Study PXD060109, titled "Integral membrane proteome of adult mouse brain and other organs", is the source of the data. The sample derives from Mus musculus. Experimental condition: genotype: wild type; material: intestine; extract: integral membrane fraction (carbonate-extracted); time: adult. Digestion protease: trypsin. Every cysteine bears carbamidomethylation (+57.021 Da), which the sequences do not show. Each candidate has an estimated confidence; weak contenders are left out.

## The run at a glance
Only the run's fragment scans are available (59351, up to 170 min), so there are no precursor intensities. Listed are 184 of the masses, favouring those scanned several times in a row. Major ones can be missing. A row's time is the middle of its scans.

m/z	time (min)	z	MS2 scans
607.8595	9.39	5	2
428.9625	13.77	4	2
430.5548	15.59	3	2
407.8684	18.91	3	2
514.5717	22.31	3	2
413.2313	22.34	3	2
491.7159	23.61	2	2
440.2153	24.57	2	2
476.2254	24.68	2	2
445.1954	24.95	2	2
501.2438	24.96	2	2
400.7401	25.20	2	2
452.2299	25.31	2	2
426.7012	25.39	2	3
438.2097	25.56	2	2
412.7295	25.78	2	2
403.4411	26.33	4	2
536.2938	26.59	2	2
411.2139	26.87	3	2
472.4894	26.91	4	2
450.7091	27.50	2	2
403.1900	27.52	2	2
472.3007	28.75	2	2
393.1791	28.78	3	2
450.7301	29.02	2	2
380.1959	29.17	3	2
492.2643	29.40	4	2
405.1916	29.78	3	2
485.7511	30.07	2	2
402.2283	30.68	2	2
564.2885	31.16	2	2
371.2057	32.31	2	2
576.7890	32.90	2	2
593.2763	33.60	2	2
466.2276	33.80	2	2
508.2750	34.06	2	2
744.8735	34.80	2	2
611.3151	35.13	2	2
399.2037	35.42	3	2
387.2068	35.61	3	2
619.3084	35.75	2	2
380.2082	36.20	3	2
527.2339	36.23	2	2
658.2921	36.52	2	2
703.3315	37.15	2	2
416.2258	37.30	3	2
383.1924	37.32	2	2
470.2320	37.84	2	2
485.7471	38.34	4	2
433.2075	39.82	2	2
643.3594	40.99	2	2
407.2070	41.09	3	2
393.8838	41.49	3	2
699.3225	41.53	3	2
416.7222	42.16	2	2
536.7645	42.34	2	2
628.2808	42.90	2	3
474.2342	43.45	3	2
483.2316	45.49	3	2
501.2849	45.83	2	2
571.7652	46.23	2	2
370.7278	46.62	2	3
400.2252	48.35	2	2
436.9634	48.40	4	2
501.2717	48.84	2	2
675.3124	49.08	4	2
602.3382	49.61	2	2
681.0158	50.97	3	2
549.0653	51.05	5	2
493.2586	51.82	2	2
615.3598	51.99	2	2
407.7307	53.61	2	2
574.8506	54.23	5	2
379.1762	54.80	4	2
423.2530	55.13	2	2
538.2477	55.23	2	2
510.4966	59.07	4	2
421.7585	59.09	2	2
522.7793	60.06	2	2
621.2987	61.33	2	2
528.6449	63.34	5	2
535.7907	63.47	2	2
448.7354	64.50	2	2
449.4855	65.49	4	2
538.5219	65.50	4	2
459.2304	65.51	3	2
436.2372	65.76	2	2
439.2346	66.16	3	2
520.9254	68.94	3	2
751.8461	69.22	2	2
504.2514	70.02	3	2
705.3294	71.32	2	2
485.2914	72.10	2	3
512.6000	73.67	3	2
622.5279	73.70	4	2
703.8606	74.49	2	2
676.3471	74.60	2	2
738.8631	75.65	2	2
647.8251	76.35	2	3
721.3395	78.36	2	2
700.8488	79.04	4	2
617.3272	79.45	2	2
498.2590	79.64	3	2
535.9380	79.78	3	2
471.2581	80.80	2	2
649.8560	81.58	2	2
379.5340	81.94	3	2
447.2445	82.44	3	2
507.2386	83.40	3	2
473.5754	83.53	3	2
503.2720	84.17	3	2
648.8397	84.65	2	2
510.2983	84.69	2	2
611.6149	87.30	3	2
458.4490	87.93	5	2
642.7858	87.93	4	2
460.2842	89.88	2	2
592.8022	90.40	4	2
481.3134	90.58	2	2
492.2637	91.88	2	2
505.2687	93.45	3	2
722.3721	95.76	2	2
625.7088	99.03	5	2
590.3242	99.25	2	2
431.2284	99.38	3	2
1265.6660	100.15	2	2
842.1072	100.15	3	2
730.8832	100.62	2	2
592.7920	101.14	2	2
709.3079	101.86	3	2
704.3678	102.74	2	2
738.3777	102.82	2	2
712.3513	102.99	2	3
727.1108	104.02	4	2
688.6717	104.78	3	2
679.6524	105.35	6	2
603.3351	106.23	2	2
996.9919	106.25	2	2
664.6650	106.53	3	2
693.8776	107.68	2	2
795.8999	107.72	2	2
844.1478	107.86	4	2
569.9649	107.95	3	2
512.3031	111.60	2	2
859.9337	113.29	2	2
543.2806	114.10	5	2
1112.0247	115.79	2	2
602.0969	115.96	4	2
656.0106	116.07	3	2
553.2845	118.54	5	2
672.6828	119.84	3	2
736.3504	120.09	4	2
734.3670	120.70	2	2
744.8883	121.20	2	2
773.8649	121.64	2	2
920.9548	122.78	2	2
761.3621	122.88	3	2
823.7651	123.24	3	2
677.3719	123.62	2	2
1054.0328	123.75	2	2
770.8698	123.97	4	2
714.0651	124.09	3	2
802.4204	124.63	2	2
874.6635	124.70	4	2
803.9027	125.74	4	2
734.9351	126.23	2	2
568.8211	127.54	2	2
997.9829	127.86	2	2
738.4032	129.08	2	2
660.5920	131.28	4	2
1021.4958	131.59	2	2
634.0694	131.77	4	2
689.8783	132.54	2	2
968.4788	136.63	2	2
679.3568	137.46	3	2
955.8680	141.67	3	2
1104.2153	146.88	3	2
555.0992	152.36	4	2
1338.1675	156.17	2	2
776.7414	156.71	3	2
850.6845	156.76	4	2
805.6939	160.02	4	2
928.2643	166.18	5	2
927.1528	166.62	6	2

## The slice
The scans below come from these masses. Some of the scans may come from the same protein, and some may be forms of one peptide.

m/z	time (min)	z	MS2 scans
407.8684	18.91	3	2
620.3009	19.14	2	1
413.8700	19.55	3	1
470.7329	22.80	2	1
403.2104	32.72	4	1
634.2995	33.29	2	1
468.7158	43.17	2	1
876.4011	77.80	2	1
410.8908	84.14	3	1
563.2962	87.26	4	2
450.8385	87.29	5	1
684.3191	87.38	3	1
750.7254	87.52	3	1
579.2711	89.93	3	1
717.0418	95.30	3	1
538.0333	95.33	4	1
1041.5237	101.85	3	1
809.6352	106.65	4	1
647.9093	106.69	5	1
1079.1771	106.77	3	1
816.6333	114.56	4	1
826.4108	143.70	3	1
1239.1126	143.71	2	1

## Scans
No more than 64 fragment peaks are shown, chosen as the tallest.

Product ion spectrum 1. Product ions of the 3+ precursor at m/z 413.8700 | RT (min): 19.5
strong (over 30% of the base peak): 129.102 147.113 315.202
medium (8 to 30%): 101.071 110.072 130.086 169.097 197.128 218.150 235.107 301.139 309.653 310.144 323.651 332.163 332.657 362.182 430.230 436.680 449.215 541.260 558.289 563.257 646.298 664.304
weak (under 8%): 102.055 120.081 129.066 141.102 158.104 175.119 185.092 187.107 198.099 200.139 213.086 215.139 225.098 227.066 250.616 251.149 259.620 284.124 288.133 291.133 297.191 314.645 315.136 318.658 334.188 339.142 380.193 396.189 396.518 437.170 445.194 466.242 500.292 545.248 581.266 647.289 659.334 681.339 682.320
What each peak is:
101.07  Q immonium
102.06  a1
110.07  H immonium
129.10  y1-H2O
130.09  y1-NH3
141.10  internal PA-CO
147.11  y1
158.10  y3 2+
169.10  internal PA
185.09  internal DP-CO
200.14  y2-H2O
213.09  internal DP
215.14  a2
218.15  y2
225.10  internal HS
251.15  internal LH
284.12  internal DPA
297.19  y3-H2O
315.20  y3
332.66  b6-H2O 2+
339.14  internal HSN
362.18  b3-H2O
380.19  b3
430.23  y4
449.22  b4-H2O
541.26  y5-NH3
558.29  y5
563.26  b5-H2O
581.27  b5
659.33  y6
664.30  b6-H2O
682.32  b6
Candidates, best first: {"ELHSNTQDPAK": "99%"}
Source protein: Sucrase-isomaltase, intestinal (Mgam, A0A571BF69)

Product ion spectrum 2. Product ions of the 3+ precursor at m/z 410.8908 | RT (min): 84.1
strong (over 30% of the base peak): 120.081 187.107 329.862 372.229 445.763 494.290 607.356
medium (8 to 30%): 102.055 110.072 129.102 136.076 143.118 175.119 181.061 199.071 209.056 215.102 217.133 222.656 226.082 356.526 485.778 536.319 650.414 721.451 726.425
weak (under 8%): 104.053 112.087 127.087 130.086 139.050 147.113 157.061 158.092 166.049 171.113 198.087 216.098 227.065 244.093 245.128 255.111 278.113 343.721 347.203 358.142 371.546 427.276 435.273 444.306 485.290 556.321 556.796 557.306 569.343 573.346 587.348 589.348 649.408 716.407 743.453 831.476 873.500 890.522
What each peak is:
102.06  a1
112.09  R-NH3 immonium
120.08  F immonium
143.12  internal GI-CO
158.09  y1-NH3
171.11  internal GI
175.12  y1
216.10  a2
217.13  internal PF-CO
222.66  y3 2+
226.08  b2-H2O
227.07  b2-NH3
244.09  b2
245.13  internal PF
329.86  y8 3+
343.72  y5 2+
372.23  y6 2+
427.28  y3-NH3
444.31  y3
445.76  y7 2+
485.78  y8-NH3 2+
494.29  y8 2+
556.32  y4-NH3
573.35  y4
726.43  y6-NH3
743.45  y6
873.50  y7-NH3
890.52  y7
Candidates, best first: {"ENPFGIEIRR": "99%"}
Source protein: Sucrase-isomaltase, intestinal (Mgam, A0A571BF69)

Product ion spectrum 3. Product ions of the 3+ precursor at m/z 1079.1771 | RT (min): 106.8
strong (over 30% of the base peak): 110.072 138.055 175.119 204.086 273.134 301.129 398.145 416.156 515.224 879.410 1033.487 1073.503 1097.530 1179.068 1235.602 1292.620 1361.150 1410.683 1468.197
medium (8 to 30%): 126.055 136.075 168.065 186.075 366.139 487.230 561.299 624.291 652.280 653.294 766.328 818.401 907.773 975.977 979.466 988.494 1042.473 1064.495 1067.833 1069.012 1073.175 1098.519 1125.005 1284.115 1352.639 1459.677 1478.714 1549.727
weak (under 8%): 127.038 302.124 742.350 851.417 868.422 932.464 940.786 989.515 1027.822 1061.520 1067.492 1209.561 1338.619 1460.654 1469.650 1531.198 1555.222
What each peak is:
110.07  H immonium
136.08  Y immonium
175.12  y1
273.13  a2
301.13  b2
398.15  b3-H2O
416.16  b3
487.23  a4
515.22  b4
561.30  y5
624.29  a5
652.28  b5
766.33  b6
818.40  y7
851.42  a7
868.42  y15 2+
879.41  b7
932.46  y16 2+
975.98  y17 2+
988.49  y9
1033.49  y26 3+
1042.47  b8
1069.01  y18 2+
1073.18  p-H2O 3+
1073.50  p-NH3 3+
1097.53  y19 2+
1179.07  y20 2+
1209.56  b20 2+
1235.60  y21 2+
1284.12  y22-NH3 2+
1292.62  y22 2+
1352.64  y23-NH3 2+
1361.15  y23 2+
1410.68  y24 2+
1459.68  y25-NH3 2+
1468.20  y25 2+
1478.71  y13
1531.20  b26 2+
1549.73  y26 2+
Candidates, best first: {"HYDVHNLYGWSQTRPTYEAVQEVTGER": "99%"}
Source protein: Sucrase-isomaltase, intestinal (Mgam, A0A571BF69)

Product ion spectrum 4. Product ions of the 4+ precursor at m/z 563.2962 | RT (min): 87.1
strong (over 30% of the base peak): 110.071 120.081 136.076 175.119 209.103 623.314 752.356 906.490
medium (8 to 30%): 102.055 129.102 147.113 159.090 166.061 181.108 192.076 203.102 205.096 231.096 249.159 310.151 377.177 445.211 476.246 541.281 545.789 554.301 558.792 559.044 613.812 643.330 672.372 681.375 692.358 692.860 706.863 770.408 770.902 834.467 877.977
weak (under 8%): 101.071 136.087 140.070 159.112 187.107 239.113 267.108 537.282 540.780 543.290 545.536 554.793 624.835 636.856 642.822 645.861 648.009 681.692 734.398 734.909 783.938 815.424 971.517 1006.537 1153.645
What each peak is:
102.06  E immonium
110.07  H immonium
120.08  F immonium
159.11  internal VS-CO
175.12  y1
181.11  a2
187.11  internal VS
203.10  internal TE-CO
209.10  b2
231.10  internal TE
239.11  internal HT
267.11  internal HE
310.15  b3
377.18  y3
445.21  y7 2+
476.25  y4
543.29  b15 3+
545.54  y19 4+
545.79  y19 4+ 13C
558.79  p-H2O 4+
559.04  p-NH3 4+
623.31  y5
624.84  b12 2+
672.37  b13-H2O 2+
681.38  b13 2+
734.40  y12 2+
752.36  y6
783.94  y13 2+
834.47  y14 2+
877.98  y15 2+
906.49  y16 2+
Candidates, best first: {"AHTEGSTVVRPLLHEFVSDR": "99%"}
Source protein: Sucrase-isomaltase, intestinal (Mgam, A0A571BF69)

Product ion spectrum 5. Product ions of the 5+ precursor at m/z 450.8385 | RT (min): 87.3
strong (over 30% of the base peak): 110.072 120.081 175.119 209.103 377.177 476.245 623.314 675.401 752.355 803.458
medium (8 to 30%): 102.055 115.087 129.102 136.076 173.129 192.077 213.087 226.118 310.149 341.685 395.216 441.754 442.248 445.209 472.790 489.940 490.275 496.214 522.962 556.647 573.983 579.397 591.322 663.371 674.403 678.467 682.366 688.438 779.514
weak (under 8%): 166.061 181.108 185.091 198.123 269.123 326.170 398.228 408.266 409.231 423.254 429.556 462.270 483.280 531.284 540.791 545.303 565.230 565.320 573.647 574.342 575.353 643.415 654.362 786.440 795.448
The same neutral mass as scan 4, at another charge and at about the same time. Recurring here: that scan's b2, b3, y1, y3, y4, y5, y6 and y7 2+.
What each peak is:
102.06  E immonium
110.07  H immonium
120.08  F immonium
175.12  y1
181.11  a2
209.10  b2
310.15  b3
377.18  y3
445.21  y7 2+
476.25  y4
489.94  y12 3+
490.28  y12 3+ 13C
496.21  b5
522.96  y13 3+
556.65  y14 3+
565.23  b6-H2O
623.31  y5
752.36  y6
Candidates, best first: {"AHTEGSTVVRPLLHEFVSDR": "99%"}
Source protein: Sucrase-isomaltase, intestinal (Mgam, A0A571BF69)

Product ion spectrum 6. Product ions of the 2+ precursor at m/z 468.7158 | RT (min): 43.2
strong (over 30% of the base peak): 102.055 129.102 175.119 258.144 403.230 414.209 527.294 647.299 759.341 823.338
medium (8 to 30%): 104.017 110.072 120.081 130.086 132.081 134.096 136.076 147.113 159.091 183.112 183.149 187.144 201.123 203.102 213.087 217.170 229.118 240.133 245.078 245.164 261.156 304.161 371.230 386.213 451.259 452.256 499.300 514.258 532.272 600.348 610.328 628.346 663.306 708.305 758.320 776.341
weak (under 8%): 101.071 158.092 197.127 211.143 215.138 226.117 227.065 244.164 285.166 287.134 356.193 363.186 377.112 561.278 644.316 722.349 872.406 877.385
What each peak is:
129.10  y1-H2O
130.09  y1-NH3
147.11  y1
159.09  W immonium
201.12  a2
229.12  b2
261.16  y2
561.28  y4
644.32  y5-CH4SO
759.34  y6-CH4SO
823.34  y6
Candidates, best first: {"IDM[Oxidation]NWNK": "90%"}
Source protein: Sucrase-isomaltase, intestinal (Mgam, A0A571BF69)

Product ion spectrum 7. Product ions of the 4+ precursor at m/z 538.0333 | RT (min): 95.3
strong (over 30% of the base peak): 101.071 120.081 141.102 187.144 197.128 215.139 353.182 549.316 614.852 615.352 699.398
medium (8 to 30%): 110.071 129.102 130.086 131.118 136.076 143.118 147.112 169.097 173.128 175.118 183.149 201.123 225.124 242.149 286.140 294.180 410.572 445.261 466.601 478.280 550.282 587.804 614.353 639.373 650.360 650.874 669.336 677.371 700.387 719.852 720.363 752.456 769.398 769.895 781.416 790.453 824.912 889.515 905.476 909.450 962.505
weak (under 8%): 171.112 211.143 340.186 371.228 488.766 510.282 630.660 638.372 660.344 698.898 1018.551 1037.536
What each peak is:
101.07  Q immonium
110.07  H immonium
120.08  F immonium
129.10  y1-H2O
130.09  y1-NH3
136.08  Y immonium
147.11  y1
215.14  a2
225.12  b2-H2O
294.18  y2
353.18  b3-H2O
587.80  y9 2+
669.34  y10 2+
719.85  y11 2+
769.40  y12 2+
769.90  y12 2+ 13C
824.91  y13-NH3 2+
909.45  y7
1037.54  y8
Candidates, best first: {"ELQLQVTYHKNEMLQFK": "99%"}
Source protein: Sucrase-isomaltase, intestinal (Mgam, A0A571BF69)

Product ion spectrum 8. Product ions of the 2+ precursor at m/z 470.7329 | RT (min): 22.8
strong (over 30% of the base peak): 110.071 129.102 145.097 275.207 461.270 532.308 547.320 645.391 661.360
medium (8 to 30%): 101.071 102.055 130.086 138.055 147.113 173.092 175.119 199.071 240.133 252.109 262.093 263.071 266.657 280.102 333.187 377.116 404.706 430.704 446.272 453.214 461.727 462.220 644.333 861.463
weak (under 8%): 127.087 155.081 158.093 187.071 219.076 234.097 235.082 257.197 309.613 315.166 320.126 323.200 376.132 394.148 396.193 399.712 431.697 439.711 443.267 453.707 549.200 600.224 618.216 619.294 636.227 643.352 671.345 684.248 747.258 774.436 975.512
What each peak is:
110.07  H immonium
158.09  y1-NH3
175.12  y1
252.11  a2
262.09  b2-H2O
280.10  b2
333.19  y3
376.13  b3-H2O
377.12  b3-NH3
394.15  b3
399.71  y7 2+
446.27  y4
461.73  p-H2O 2+
462.22  p-NH3 2+
547.32  y5
643.35  y6-H2O
644.33  y6-NH3
661.36  y6
Candidates, best first: {"[Formyl]-NHNTIGTR": "85%", "something unlisted": "15%"}
Source protein: Sucrase-isomaltase, intestinal (Mgam, A0A571BF69)

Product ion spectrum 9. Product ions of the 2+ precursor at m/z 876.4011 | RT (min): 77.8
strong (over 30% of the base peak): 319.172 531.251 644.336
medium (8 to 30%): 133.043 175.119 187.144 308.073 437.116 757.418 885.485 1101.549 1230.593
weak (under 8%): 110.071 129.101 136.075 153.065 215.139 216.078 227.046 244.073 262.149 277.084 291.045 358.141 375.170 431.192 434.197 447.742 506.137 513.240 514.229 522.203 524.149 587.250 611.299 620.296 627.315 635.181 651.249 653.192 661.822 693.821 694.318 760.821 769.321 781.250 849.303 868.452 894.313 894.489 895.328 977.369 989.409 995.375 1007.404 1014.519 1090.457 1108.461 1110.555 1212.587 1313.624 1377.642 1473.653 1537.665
What each peak is:
133.04  C(cam) immonium
175.12  y1
187.14  a2
215.14  b2
262.15  y2
277.08  internal M[Oxidation]E
308.07  internal CM[Oxidation]
319.17  y3
375.17  b3
434.20  y4
437.12  internal CM[Oxidation]E
513.24  y5-H2O
514.23  y5-NH3
522.20  b4
524.15  internal CM[Oxidation]ES
531.25  y5
587.25  b5-CH4SO
627.32  y6-NH3
644.34  y6
651.25  b5
757.42  y7
760.82  y13-NH3 2+
849.30  b7-H2O
868.45  y8-NH3
885.49  y8
977.37  b8-H2O
995.38  b8
1014.52  y9
1090.46  b9-H2O
1101.55  y10
1108.46  b9
1212.59  y11-H2O
1230.59  y11
1313.62  y12-CH4SO
1377.64  y12
1473.65  y13-CH4SO
1537.67  y13
Candidates, best first: {"TLCM[Oxidation]ESEQILPDGSR": "99%"}
Source protein: Sucrase-isomaltase, intestinal (Mgam, A0A571BF69)

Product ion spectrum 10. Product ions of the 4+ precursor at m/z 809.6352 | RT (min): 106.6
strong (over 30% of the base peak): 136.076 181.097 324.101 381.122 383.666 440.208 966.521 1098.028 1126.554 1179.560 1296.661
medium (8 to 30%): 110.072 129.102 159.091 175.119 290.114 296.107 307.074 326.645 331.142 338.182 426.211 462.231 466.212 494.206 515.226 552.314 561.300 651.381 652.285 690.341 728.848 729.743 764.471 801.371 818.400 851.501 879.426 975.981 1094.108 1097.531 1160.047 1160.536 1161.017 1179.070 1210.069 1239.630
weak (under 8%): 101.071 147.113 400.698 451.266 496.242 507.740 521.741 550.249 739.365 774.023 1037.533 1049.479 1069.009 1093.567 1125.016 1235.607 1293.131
The same neutral mass as scan 3, at another charge and at about the same time. Recurring here: that scan's y1, y5, y7, y17 2+, y18 2+, y19 2+, y20 2+ and y21 2+.
What each peak is:
101.07  Q immonium
110.07  H immonium
136.08  Y immonium
159.09  W immonium
175.12  y1
181.10  y3 2+
326.65  b5 2+
331.14  internal GWS
383.67  b6 2+
400.70  y7-H2O 2+
440.21  b7 2+
462.23  y4
515.23  b4
521.74  b8 2+
550.25  b9 2+
561.30  y5
652.29  b5
690.34  y6
801.37  b13 2+
818.40  y7
975.98  y17 2+
1069.01  y18 2+
1097.53  y19 2+
1098.03  y19 2+ 13C
1160.05  b19 2+
1179.07  y20 2+
1235.61  y21 2+
Candidates, best first: {"HYDVHNLYGWSQTRPTYEAVQEVTGER": "99%"}
Source protein: Sucrase-isomaltase, intestinal (Mgam, A0A571BF69)
Likely co-fragmented peptide: YCGLCDSIVTIYR/2 at m/z 810.38, with b2 324.10, y2 338.18, b3 381.12, y3 451.27, b4 494.21, y4 552.31, y5 651.38, y6 764.47, y7 851.50, y8 966.52, y9 1126.55, y11 1296.66

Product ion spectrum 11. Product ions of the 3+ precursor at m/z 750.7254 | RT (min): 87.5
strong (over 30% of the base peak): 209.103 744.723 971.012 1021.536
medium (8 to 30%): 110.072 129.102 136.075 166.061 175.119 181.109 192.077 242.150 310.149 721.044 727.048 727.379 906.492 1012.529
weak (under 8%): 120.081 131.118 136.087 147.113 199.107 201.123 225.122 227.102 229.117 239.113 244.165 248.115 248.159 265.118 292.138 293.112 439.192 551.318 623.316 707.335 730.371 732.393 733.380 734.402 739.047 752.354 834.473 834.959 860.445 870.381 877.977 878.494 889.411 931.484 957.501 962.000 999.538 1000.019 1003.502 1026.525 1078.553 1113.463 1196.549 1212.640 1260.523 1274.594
Same neutral mass as scan 4, in a different charge state and at about the same time. Shared peaks include scan 4's b3, y1, y5, y6, y12 2+, y14 2+, y15 2+ and y16 2+.
What each peak is:
110.07  H immonium
120.08  F immonium
175.12  y1
181.11  a2
201.12  internal TV
209.10  b2
239.11  internal HT
292.14  b3-H2O
310.15  b3
439.19  b4
623.32  y5
727.05  y19 3+
727.38  y19 3+ 13C
734.40  y12 2+
744.72  p-H2O 3+
752.35  y6
834.47  y14 2+
877.98  y15 2+
889.41  y7
906.49  y16 2+
962.00  y17-H2O 2+
971.01  y17 2+
1012.53  y18-H2O 2+
1021.54  y18 2+
1212.64  y10
Candidates, best first: {"AHTEGSTVVRPLLHEFVSDR": "99%"}
Source protein: Sucrase-isomaltase, intestinal (Mgam, A0A571BF69)

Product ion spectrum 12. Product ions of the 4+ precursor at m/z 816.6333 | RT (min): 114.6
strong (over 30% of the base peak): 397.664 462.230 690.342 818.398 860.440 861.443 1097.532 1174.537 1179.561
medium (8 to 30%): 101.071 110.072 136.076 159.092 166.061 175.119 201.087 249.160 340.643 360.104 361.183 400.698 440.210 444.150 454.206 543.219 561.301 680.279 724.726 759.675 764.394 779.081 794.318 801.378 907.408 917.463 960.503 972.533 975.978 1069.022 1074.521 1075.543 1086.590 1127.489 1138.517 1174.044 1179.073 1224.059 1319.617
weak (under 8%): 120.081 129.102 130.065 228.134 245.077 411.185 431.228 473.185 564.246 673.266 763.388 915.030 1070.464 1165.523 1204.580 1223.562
Compared with scan 10, the neutral mass is about 27.99 Da heavier. The peaks in common include scan 10's y4, y5, y6, y7, y17 2+, y18 2+, y19 2+ and y20 2+. Shifted by that mass, divided by the ion's charge: scan 10's b4 to 543.22, b5 to 680.28, b5 2+ to 340.64, b6 2+ to 397.66, b7 2+ to 454.21.
What each peak is:
101.07  Q immonium
110.07  H immonium
136.08  Y immonium
159.09  W immonium
166.06  b1
175.12  y1
201.09  internal EA
228.13  internal NL
340.64  b5 2+
361.18  y3
397.66  b6 2+
400.70  y7-H2O 2+
444.15  b3
454.21  b7 2+
462.23  y4
543.22  b4
561.30  y5
564.25  b9 2+
680.28  b5
690.34  y6
794.32  b6
801.38  y7-NH3
818.40  y7
907.41  b7
917.46  y8
975.98  y17 2+
1069.02  y18 2+
1070.46  b8
1097.53  y19 2+
1127.49  b9
1138.52  b18 2+
1165.52  b19-NH3 2+
1179.07  y20 2+
1223.56  b20 2+
1224.06  b20 2+ 13C
Candidates, best first: {"[Formyl]-HYDVHNLYGWSQTRPTYEAVQEVTGER": "85%", "something unlisted": "15%"}
Source protein: Sucrase-isomaltase, intestinal (Mgam, A0A571BF69)

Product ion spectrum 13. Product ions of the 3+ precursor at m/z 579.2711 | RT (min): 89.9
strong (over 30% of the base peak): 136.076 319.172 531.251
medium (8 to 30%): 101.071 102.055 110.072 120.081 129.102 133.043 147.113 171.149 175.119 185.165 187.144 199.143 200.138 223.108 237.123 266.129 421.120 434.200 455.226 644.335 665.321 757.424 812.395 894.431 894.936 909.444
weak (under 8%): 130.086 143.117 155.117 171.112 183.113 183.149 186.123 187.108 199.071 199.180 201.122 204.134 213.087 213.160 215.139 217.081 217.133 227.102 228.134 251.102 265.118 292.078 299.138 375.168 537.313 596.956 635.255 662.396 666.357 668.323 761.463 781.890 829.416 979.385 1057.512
Relative to scan 9, this peptide measures about 16.00 Da lighter. Shared peaks include scan 9's b2, b3, y1, y3, y4, y5, y6 and y7. Moved by the same mass: scan 9's b5 to 635.26, b8 to 979.39.
What each peak is:
101.07  Q immonium
102.06  E immonium
133.04  C(cam) immonium
175.12  y1
187.14  a2
215.14  b2
266.13  y5 2+
319.17  y3
375.17  b3
421.12  internal CME
434.20  y4
531.25  y5
635.26  b5
644.34  y6
757.42  y7
979.39  b8
Candidates, best first: {"TLCMESEQILPDGSR": "99%"}
Source protein: Sucrase-isomaltase, intestinal (Mgam, A0A571BF69)

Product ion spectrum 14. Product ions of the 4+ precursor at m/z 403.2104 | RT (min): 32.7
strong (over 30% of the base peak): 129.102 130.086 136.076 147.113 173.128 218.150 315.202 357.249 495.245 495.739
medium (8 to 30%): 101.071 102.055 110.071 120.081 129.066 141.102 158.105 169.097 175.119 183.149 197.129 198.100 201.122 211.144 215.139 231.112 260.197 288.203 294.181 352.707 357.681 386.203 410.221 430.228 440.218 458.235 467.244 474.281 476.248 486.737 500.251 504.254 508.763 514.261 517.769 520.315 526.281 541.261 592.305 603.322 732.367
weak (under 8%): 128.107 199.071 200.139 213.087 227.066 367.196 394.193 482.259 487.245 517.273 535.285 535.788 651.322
Against scan 1, this peptide measures about 370.22 Da heavier. Recurring here: scan 1's y1, y2, y3, y3 2+ and y4.
What each peak is:
101.07  Q immonium
102.06  a1
110.07  H immonium
129.10  y1-H2O
130.09  y1-NH3
147.11  y1
158.11  y3 2+
200.14  y2-H2O
201.12  y2-NH3
215.14  a2
218.15  y2
315.20  y3
367.20  b6-NH3 2+
410.22  b7-H2O 2+
430.23  y4
467.24  b8-H2O 2+
476.25  b8 2+
482.26  b4-H2O
517.77  b9-H2O 2+
541.26  y5-NH3
Candidates, best first: {"EIKELHSNTQDPAK": "90%"}
Source protein: Sucrase-isomaltase, intestinal (Mgam, A0A571BF69)

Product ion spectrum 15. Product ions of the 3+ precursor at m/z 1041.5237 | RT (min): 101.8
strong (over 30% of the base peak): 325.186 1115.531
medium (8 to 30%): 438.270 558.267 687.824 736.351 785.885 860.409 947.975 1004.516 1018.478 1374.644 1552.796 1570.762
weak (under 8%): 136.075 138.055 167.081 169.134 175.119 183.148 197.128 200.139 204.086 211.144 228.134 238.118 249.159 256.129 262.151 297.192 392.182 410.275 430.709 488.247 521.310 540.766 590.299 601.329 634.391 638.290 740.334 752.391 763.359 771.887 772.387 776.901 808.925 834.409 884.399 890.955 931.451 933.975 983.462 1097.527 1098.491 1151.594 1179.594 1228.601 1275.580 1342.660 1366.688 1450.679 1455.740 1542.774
What each peak is:
136.08  Y immonium
169.13  internal VP-CO
175.12  y1
183.15  internal PL-CO
197.13  internal VP
200.14  internal LN-CO
211.14  internal PL
228.13  internal LN
238.12  internal PSA-H2O
249.16  a2
256.13  internal PSA
262.15  y2
325.19  internal PLN
392.18  b3
430.71  y8 2+
438.27  internal PLNI
488.25  y4
521.31  internal PVPLN
558.27  y11 2+
634.39  internal PVPLNI
638.29  b10 2+
687.82  b11 2+
736.35  b12 2+
740.33  b6
763.36  y7
776.90  y15 2+
785.89  b13 2+
834.41  b14 2+
860.41  y8
890.96  b15 2+
931.45  y9
947.98  b16 2+
983.46  b8
1004.52  b17 2+
1018.48  y10
1097.53  y11-H2O
1115.53  y11
1275.58  b10
1342.66  y13
1366.69  b25 2+
1374.64  b11
1455.74  y14
1542.77  a13
1552.80  y15
1570.76  b13
Candidates, best first: {"IYDPNHSRYEVPVPLNIPSAPSSTPESR": "99%"}
Source protein: Sucrase-isomaltase, intestinal (Mgam, A0A571BF69)

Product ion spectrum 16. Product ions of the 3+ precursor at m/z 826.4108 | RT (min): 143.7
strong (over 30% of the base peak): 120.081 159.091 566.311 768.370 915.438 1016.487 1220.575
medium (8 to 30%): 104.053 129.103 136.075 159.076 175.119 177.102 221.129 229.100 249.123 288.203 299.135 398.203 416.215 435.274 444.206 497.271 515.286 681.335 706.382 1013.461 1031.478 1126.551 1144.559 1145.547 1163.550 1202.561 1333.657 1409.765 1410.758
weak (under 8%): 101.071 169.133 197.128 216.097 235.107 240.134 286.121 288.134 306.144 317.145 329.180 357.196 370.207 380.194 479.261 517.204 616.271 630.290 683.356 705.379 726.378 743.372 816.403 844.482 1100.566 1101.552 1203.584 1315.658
What each peak is:
101.07  Q immonium
104.05  M immonium
120.08  F immonium
159.08  b2
159.09  W immonium
175.12  y1
216.10  b3
221.13  internal FT-CO
235.11  internal FS
249.12  internal FT
288.13  internal GFT-H2O
288.20  y2
299.14  b4-H2O
306.14  internal GFT
317.15  b4
329.18  internal SQL
398.20  b5-H2O
416.22  b5
435.27  y3
444.21  internal DSQL
497.27  b6-H2O
515.29  b6
517.20  internal WDSQ
566.31  y4
681.34  y5
683.36  b7-H2O
768.37  y6
915.44  y7
1013.46  b10-H2O
1016.49  y8
1031.48  b10
1126.55  b11-H2O
1144.56  b11
1145.55  y9-H2O
1163.55  y9
1202.56  y10-H2O
1220.58  y10
1315.66  y11-H2O
1333.66  y11
Candidates, best first: {"GTGTVVWDSQLLGFTFSDMFIR": "99%"}
Source protein: Sucrase-isomaltase, intestinal (Mgam, A0A571BF69)

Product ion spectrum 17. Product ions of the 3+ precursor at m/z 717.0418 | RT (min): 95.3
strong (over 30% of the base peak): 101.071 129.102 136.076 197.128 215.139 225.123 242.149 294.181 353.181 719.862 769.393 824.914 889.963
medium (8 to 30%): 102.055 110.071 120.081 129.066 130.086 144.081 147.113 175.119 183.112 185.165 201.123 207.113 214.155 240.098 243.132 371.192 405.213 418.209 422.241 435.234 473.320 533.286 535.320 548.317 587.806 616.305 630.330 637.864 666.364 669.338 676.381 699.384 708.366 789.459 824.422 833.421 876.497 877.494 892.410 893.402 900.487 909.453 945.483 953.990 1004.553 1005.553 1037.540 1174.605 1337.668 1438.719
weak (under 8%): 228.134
The same neutral mass as scan 7, in a different charge state and at about the same time. Recurring here: scan 7's y1, y2, y7, y8, y9 2+, y10 2+, y11 2+ and y12 2+.
What each peak is:
101.07  Q immonium
102.06  a1
110.07  H immonium
120.08  F immonium
129.10  y1-H2O
130.09  y1-NH3
136.08  Y immonium
147.11  y1
183.11  internal VT-H2O
201.12  internal VT
214.16  internal LQ-CO
215.14  a2
225.12  b2-H2O
228.13  internal QV
242.15  internal LQ
243.13  b2
294.18  y2
353.18  b3-H2O
371.19  b3
405.21  y3-NH3
422.24  y3
535.32  y4
587.81  y9 2+
666.36  y5
669.34  y10 2+
719.86  y11 2+
769.39  y12 2+
824.42  y13-H2O 2+
824.91  y13-NH3 2+
833.42  y13 2+
889.96  y14 2+
909.45  y7
945.48  y15-NH3 2+
953.99  y15 2+
1037.54  y8
1174.61  y9
1337.67  y10
1438.72  y11
Candidates, best first: {"ELQLQVTYHKNEMLQFK": "99%"}
Source protein: Sucrase-isomaltase, intestinal (Mgam, A0A571BF69)
Likely co-fragmented peptide: EQKFETM[Oxidation]YAQSLQIPYR/3 at m/z 716.69, with y1 175.12, y3 435.23, y4 548.32, y5 676.38, y6 789.46, y7 876.50, y8 1004.55

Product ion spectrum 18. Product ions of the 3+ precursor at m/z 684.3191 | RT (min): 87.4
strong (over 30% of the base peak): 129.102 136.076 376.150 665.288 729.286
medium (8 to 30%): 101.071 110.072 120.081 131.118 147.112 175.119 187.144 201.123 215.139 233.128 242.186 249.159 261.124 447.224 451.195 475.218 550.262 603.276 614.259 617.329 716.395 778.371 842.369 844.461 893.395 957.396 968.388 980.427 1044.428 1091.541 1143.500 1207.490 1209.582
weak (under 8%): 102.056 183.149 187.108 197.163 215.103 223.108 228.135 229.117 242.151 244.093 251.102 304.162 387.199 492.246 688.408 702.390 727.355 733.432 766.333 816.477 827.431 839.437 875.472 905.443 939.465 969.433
What each peak is:
101.07  Q immonium
102.06  E immonium
136.08  Y immonium
175.12  y1
187.11  internal DV-CO
201.12  internal DI-CO
215.10  internal DV
223.11  internal YS-CO
228.14  internal VQ
229.12  internal DI
233.13  internal PY-CO
242.19  b2
251.10  internal YS
261.12  internal PY
304.16  y2
376.15  internal PYD
387.20  y3-CH4SO
451.20  y3
475.22  internal PYDV
550.26  y4-CH4SO
603.28  internal PYDVQ
614.26  y4
617.33  b5
665.29  y5-CH4SO
716.40  b6
729.29  y5
778.37  y6-CH4SO
827.43  b7-NH3
842.37  y6
844.46  b7
893.40  y7-CH4SO
957.40  y7
980.43  y8-CH4SO
1044.43  y8
1143.50  y9-CH4SO
1207.49  y9
1209.58  b10
Candidates, best first: {"KIPYDVQYSDIDYM[Oxidation]ER": "99%"}
Source protein: Sucrase-isomaltase, intestinal (Mgam, A0A571BF69)

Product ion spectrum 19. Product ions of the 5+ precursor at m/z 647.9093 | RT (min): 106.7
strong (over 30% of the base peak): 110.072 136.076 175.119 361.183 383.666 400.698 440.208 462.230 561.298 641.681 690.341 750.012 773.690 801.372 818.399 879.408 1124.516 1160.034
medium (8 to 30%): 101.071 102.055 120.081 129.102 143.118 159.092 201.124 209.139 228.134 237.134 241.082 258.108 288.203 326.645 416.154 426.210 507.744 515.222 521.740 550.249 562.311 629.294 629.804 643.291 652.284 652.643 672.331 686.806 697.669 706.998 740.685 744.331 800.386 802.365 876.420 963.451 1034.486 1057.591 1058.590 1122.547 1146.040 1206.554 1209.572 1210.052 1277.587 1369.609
The same neutral mass as scan 3, at another charge and at about the same time. Recurring here: scan 3's b3, b4, b5, b7, b20 2+, y1, y5 and y7.
What each peak is:
101.07  Q immonium
102.06  E immonium
110.07  H immonium
136.08  Y immonium
159.09  W immonium
175.12  y1
201.12  internal VT
209.14  internal VH-CO
228.13  internal NL
237.13  internal VH
258.11  internal QE
326.65  b5 2+
361.18  y3
383.67  b6 2+
400.70  y7-H2O 2+
416.15  b3
440.21  b7 2+
462.23  y4
515.22  b4
521.74  b8 2+
550.25  b9 2+
561.30  y5
643.29  b10 2+
652.28  b5
652.64  b16 3+
672.33  y6-H2O
686.81  b11 2+
690.34  y6
707.00  b17 3+
750.01  b18 3+
773.69  b19 3+
800.39  y7-H2O
818.40  y7
879.41  b7
1124.52  b18 2+
1160.03  b19 2+
1209.57  b20 2+
Candidates, best first: {"HYDVHNLYGWSQTRPTYEAVQEVTGER": "99%"}
Source protein: Sucrase-isomaltase, intestinal (Mgam, A0A571BF69)

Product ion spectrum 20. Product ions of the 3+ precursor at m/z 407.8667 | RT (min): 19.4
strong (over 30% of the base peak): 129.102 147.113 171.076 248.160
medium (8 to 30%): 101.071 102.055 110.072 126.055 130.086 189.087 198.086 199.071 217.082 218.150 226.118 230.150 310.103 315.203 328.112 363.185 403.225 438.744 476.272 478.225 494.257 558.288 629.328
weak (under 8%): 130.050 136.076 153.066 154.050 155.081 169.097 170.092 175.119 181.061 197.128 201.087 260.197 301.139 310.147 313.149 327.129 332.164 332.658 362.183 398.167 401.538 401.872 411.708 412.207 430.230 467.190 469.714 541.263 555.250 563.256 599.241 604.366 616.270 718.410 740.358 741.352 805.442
What each peak is:
101.07  Q immonium
102.06  a1
110.07  H immonium
129.10  y1-H2O
130.09  y1-NH3
147.11  y1
218.15  y2
315.20  y3
327.13  internal T[Dehydrated]QD
332.66  b6 2+
362.18  b3-H2O
430.23  y4
541.26  y5-NH3
558.29  y5
563.26  b5-H2O
Candidates, best first: {"ELHSNT[Dehydrated]QDPAK": "45%", "ELHS[Dehydrated]NTQDPAK": "30%", "E[Dehydrated]LHSNTQDPAK": "10%"}
Same sequence; the site is what is uncertain.
Source protein: Sucrase-isomaltase, intestinal (Mgam, A0A571BF69)

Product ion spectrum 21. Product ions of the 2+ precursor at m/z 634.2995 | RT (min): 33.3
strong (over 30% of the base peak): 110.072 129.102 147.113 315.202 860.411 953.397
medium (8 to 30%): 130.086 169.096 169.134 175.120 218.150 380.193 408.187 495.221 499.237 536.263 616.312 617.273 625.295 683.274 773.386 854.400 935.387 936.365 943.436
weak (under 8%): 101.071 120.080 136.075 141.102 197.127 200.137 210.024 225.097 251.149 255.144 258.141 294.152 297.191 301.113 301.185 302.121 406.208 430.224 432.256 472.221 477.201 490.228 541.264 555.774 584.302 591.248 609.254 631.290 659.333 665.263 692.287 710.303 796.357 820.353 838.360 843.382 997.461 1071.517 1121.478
Compared with scan 1, this peptide measures about 28.00 Da heavier. The peaks in common include that scan's y1, y2, y3, y4 and y6. Moved by the same mass: scan 1's b3 to 408.19, b5 to 609.25, b6 to 710.30.
What each peak is:
101.07  Q immonium
110.07  H immonium
129.10  y1-H2O
130.09  y1-NH3
141.10  internal PA-CO
147.11  y1
169.10  internal PA
200.14  y2-H2O
218.15  y2
225.10  internal HS
251.15  internal LH
297.19  y3-H2O
315.20  y3
380.19  a3
408.19  b3
430.22  y4
477.20  b8 2+
490.23  y9-H2O 2+
495.22  b4
499.24  y9 2+
541.26  y5-NH3
555.77  y10 2+
591.25  b5-H2O
609.25  b5
625.30  p-H2O 2+
659.33  y6
692.29  b6-H2O
710.30  b6
773.39  y7
820.35  b7-H2O
838.36  b7
843.38  y8-NH3
860.41  y8
935.39  b8-H2O
936.37  b8-NH3
953.40  b8
997.46  y9
1121.48  b10
Candidates, best first: {"[Formyl]-ELHSNTQDPAK": "90%"}
Source protein: Sucrase-isomaltase, intestinal (Mgam, A0A571BF69)

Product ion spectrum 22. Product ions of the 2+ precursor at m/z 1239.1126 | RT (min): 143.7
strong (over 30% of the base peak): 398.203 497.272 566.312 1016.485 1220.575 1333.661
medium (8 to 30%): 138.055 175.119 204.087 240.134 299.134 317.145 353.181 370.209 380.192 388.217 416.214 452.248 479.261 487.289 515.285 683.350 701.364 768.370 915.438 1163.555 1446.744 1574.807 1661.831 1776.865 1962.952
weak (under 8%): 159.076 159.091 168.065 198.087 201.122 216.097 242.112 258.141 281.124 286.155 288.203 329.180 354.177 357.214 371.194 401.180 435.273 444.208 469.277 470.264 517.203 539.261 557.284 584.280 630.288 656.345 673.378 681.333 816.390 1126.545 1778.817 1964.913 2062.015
Same neutral mass as scan 16, at another charge and at about the same time. The peaks in common include that scan's y4, y5, y6, y7, y8, y9, y10 and y11.
What each peak is:
159.08  b2
159.09  W immonium
175.12  y1
198.09  b3-H2O
201.12  internal TV
216.10  b3
286.16  internal VW
288.20  y2
299.13  b4-H2O
317.15  b4
329.18  internal SQL
357.21  internal GTVV
388.22  a5
398.20  b5-H2O
401.18  internal VWD
416.21  b5
435.27  y3
444.21  internal DSQL
487.29  a6
497.27  b6-H2O
515.29  b6
517.20  internal WDSQ
566.31  y4
681.33  y5
683.35  b7-H2O
701.36  b7
768.37  y6
816.39  b8
915.44  y7
1016.49  y8
1126.55  b11-H2O
1163.56  y9
1220.58  y10
1333.66  y11
1446.74  y12
1574.81  y13
1661.83  y14
1776.87  y15
1962.95  y16
2062.02  y17
Candidates, best first: {"GTGTVVWDSQLLGFTFSDMFIR": "99%"}
Source protein: Sucrase-isomaltase, intestinal (Mgam, A0A571BF69)

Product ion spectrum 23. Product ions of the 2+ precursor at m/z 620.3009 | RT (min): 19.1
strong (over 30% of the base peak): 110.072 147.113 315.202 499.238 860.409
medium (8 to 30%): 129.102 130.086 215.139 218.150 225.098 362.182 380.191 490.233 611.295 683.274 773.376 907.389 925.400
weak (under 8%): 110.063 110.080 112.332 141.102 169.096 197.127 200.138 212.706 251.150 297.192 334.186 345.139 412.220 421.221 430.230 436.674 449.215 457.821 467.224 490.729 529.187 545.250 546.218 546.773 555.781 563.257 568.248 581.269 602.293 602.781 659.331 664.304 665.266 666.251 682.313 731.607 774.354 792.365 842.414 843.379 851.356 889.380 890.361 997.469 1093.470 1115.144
Same neutral mass as scan 1, in a different charge state and at about the same time. Recurring here: that scan's b3, b5, b6, y1, y2, y3, y4 and y6.
What each peak is:
110.07  H immonium
129.10  y1-H2O
130.09  y1-NH3
141.10  internal PA-CO
147.11  y1
169.10  internal PA
200.14  y2-H2O
215.14  a2
218.15  y2
225.10  internal HS
251.15  internal LH
297.19  y3-H2O
315.20  y3
345.14  internal TQD
362.18  b3-H2O
380.19  b3
412.22  y4-H2O
430.23  y4
449.22  b4-H2O
467.22  b4
490.23  y9-H2O 2+
490.73  y9-NH3 2+
499.24  y9 2+
546.77  y10-H2O 2+
555.78  y10 2+
563.26  b5-H2O
581.27  b5
611.30  p-H2O 2+
659.33  y6
664.30  b6-H2O
682.31  b6
773.38  y7
792.37  b7-H2O
843.38  y8-NH3
860.41  y8
907.39  b8-H2O
925.40  b8
997.47  y9
Candidates, best first: {"ELHSNTQDPAK": "99%"}
Source protein: Sucrase-isomaltase, intestinal (Mgam, A0A571BF69)

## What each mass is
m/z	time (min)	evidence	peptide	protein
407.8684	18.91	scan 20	ELHSNT[Dehydrated]QDPAK (site uncertain)	Mgam
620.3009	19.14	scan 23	ELHSNTQDPAK	Mgam
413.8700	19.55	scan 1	ELHSNTQDPAK	Mgam
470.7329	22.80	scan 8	[Formyl]-NHNTIGTR	Mgam
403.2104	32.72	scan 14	EIKELHSNTQDPAK	Mgam
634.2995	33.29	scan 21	[Formyl]-ELHSNTQDPAK	Mgam
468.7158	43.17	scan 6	IDM[Oxidation]NWNK	Mgam
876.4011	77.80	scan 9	TLCM[Oxidation]ESEQILPDGSR	Mgam
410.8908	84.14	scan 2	ENPFGIEIRR	Mgam
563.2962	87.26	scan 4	AHTEGSTVVRPLLHEFVSDR	Mgam
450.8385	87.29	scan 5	AHTEGSTVVRPLLHEFVSDR	Mgam
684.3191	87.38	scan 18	KIPYDVQYSDIDYM[Oxidation]ER	Mgam
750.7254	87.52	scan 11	AHTEGSTVVRPLLHEFVSDR	Mgam
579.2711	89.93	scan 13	TLCMESEQILPDGSR	Mgam
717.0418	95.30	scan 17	ELQLQVTYHKNEMLQFK	Mgam
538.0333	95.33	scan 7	ELQLQVTYHKNEMLQFK	Mgam
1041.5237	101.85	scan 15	IYDPNHSRYEVPVPLNIPSAPSSTPESR	Mgam
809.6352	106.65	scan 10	HYDVHNLYGWSQTRPTYEAVQEVTGER	Mgam
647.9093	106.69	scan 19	HYDVHNLYGWSQTRPTYEAVQEVTGER	Mgam
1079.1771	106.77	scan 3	HYDVHNLYGWSQTRPTYEAVQEVTGER	Mgam
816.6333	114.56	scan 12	[Formyl]-HYDVHNLYGWSQTRPTYEAVQEVTGER	Mgam
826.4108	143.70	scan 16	GTGTVVWDSQLLGFTFSDMFIR	Mgam
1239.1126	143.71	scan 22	GTGTVVWDSQLLGFTFSDMFIR	Mgam

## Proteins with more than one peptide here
- Scans 1, 2, 3, 4, 5, 6, 7, 8, 9, 10, 11, 12, 13, 14, 15, 16, 17, 18, 19, 20, 21, 22 and 23: 12 peptides of Sucrase-isomaltase, intestinal (Mgam, A0A571BF69). These scans cover residues 2800-2844, 2852-2861, 2863-2884, 2907-2913, 3033-3048, 3160-3173, 3224-3238, 3241-3267, 3346-3353 and 3389-3408 of its 3616 residues.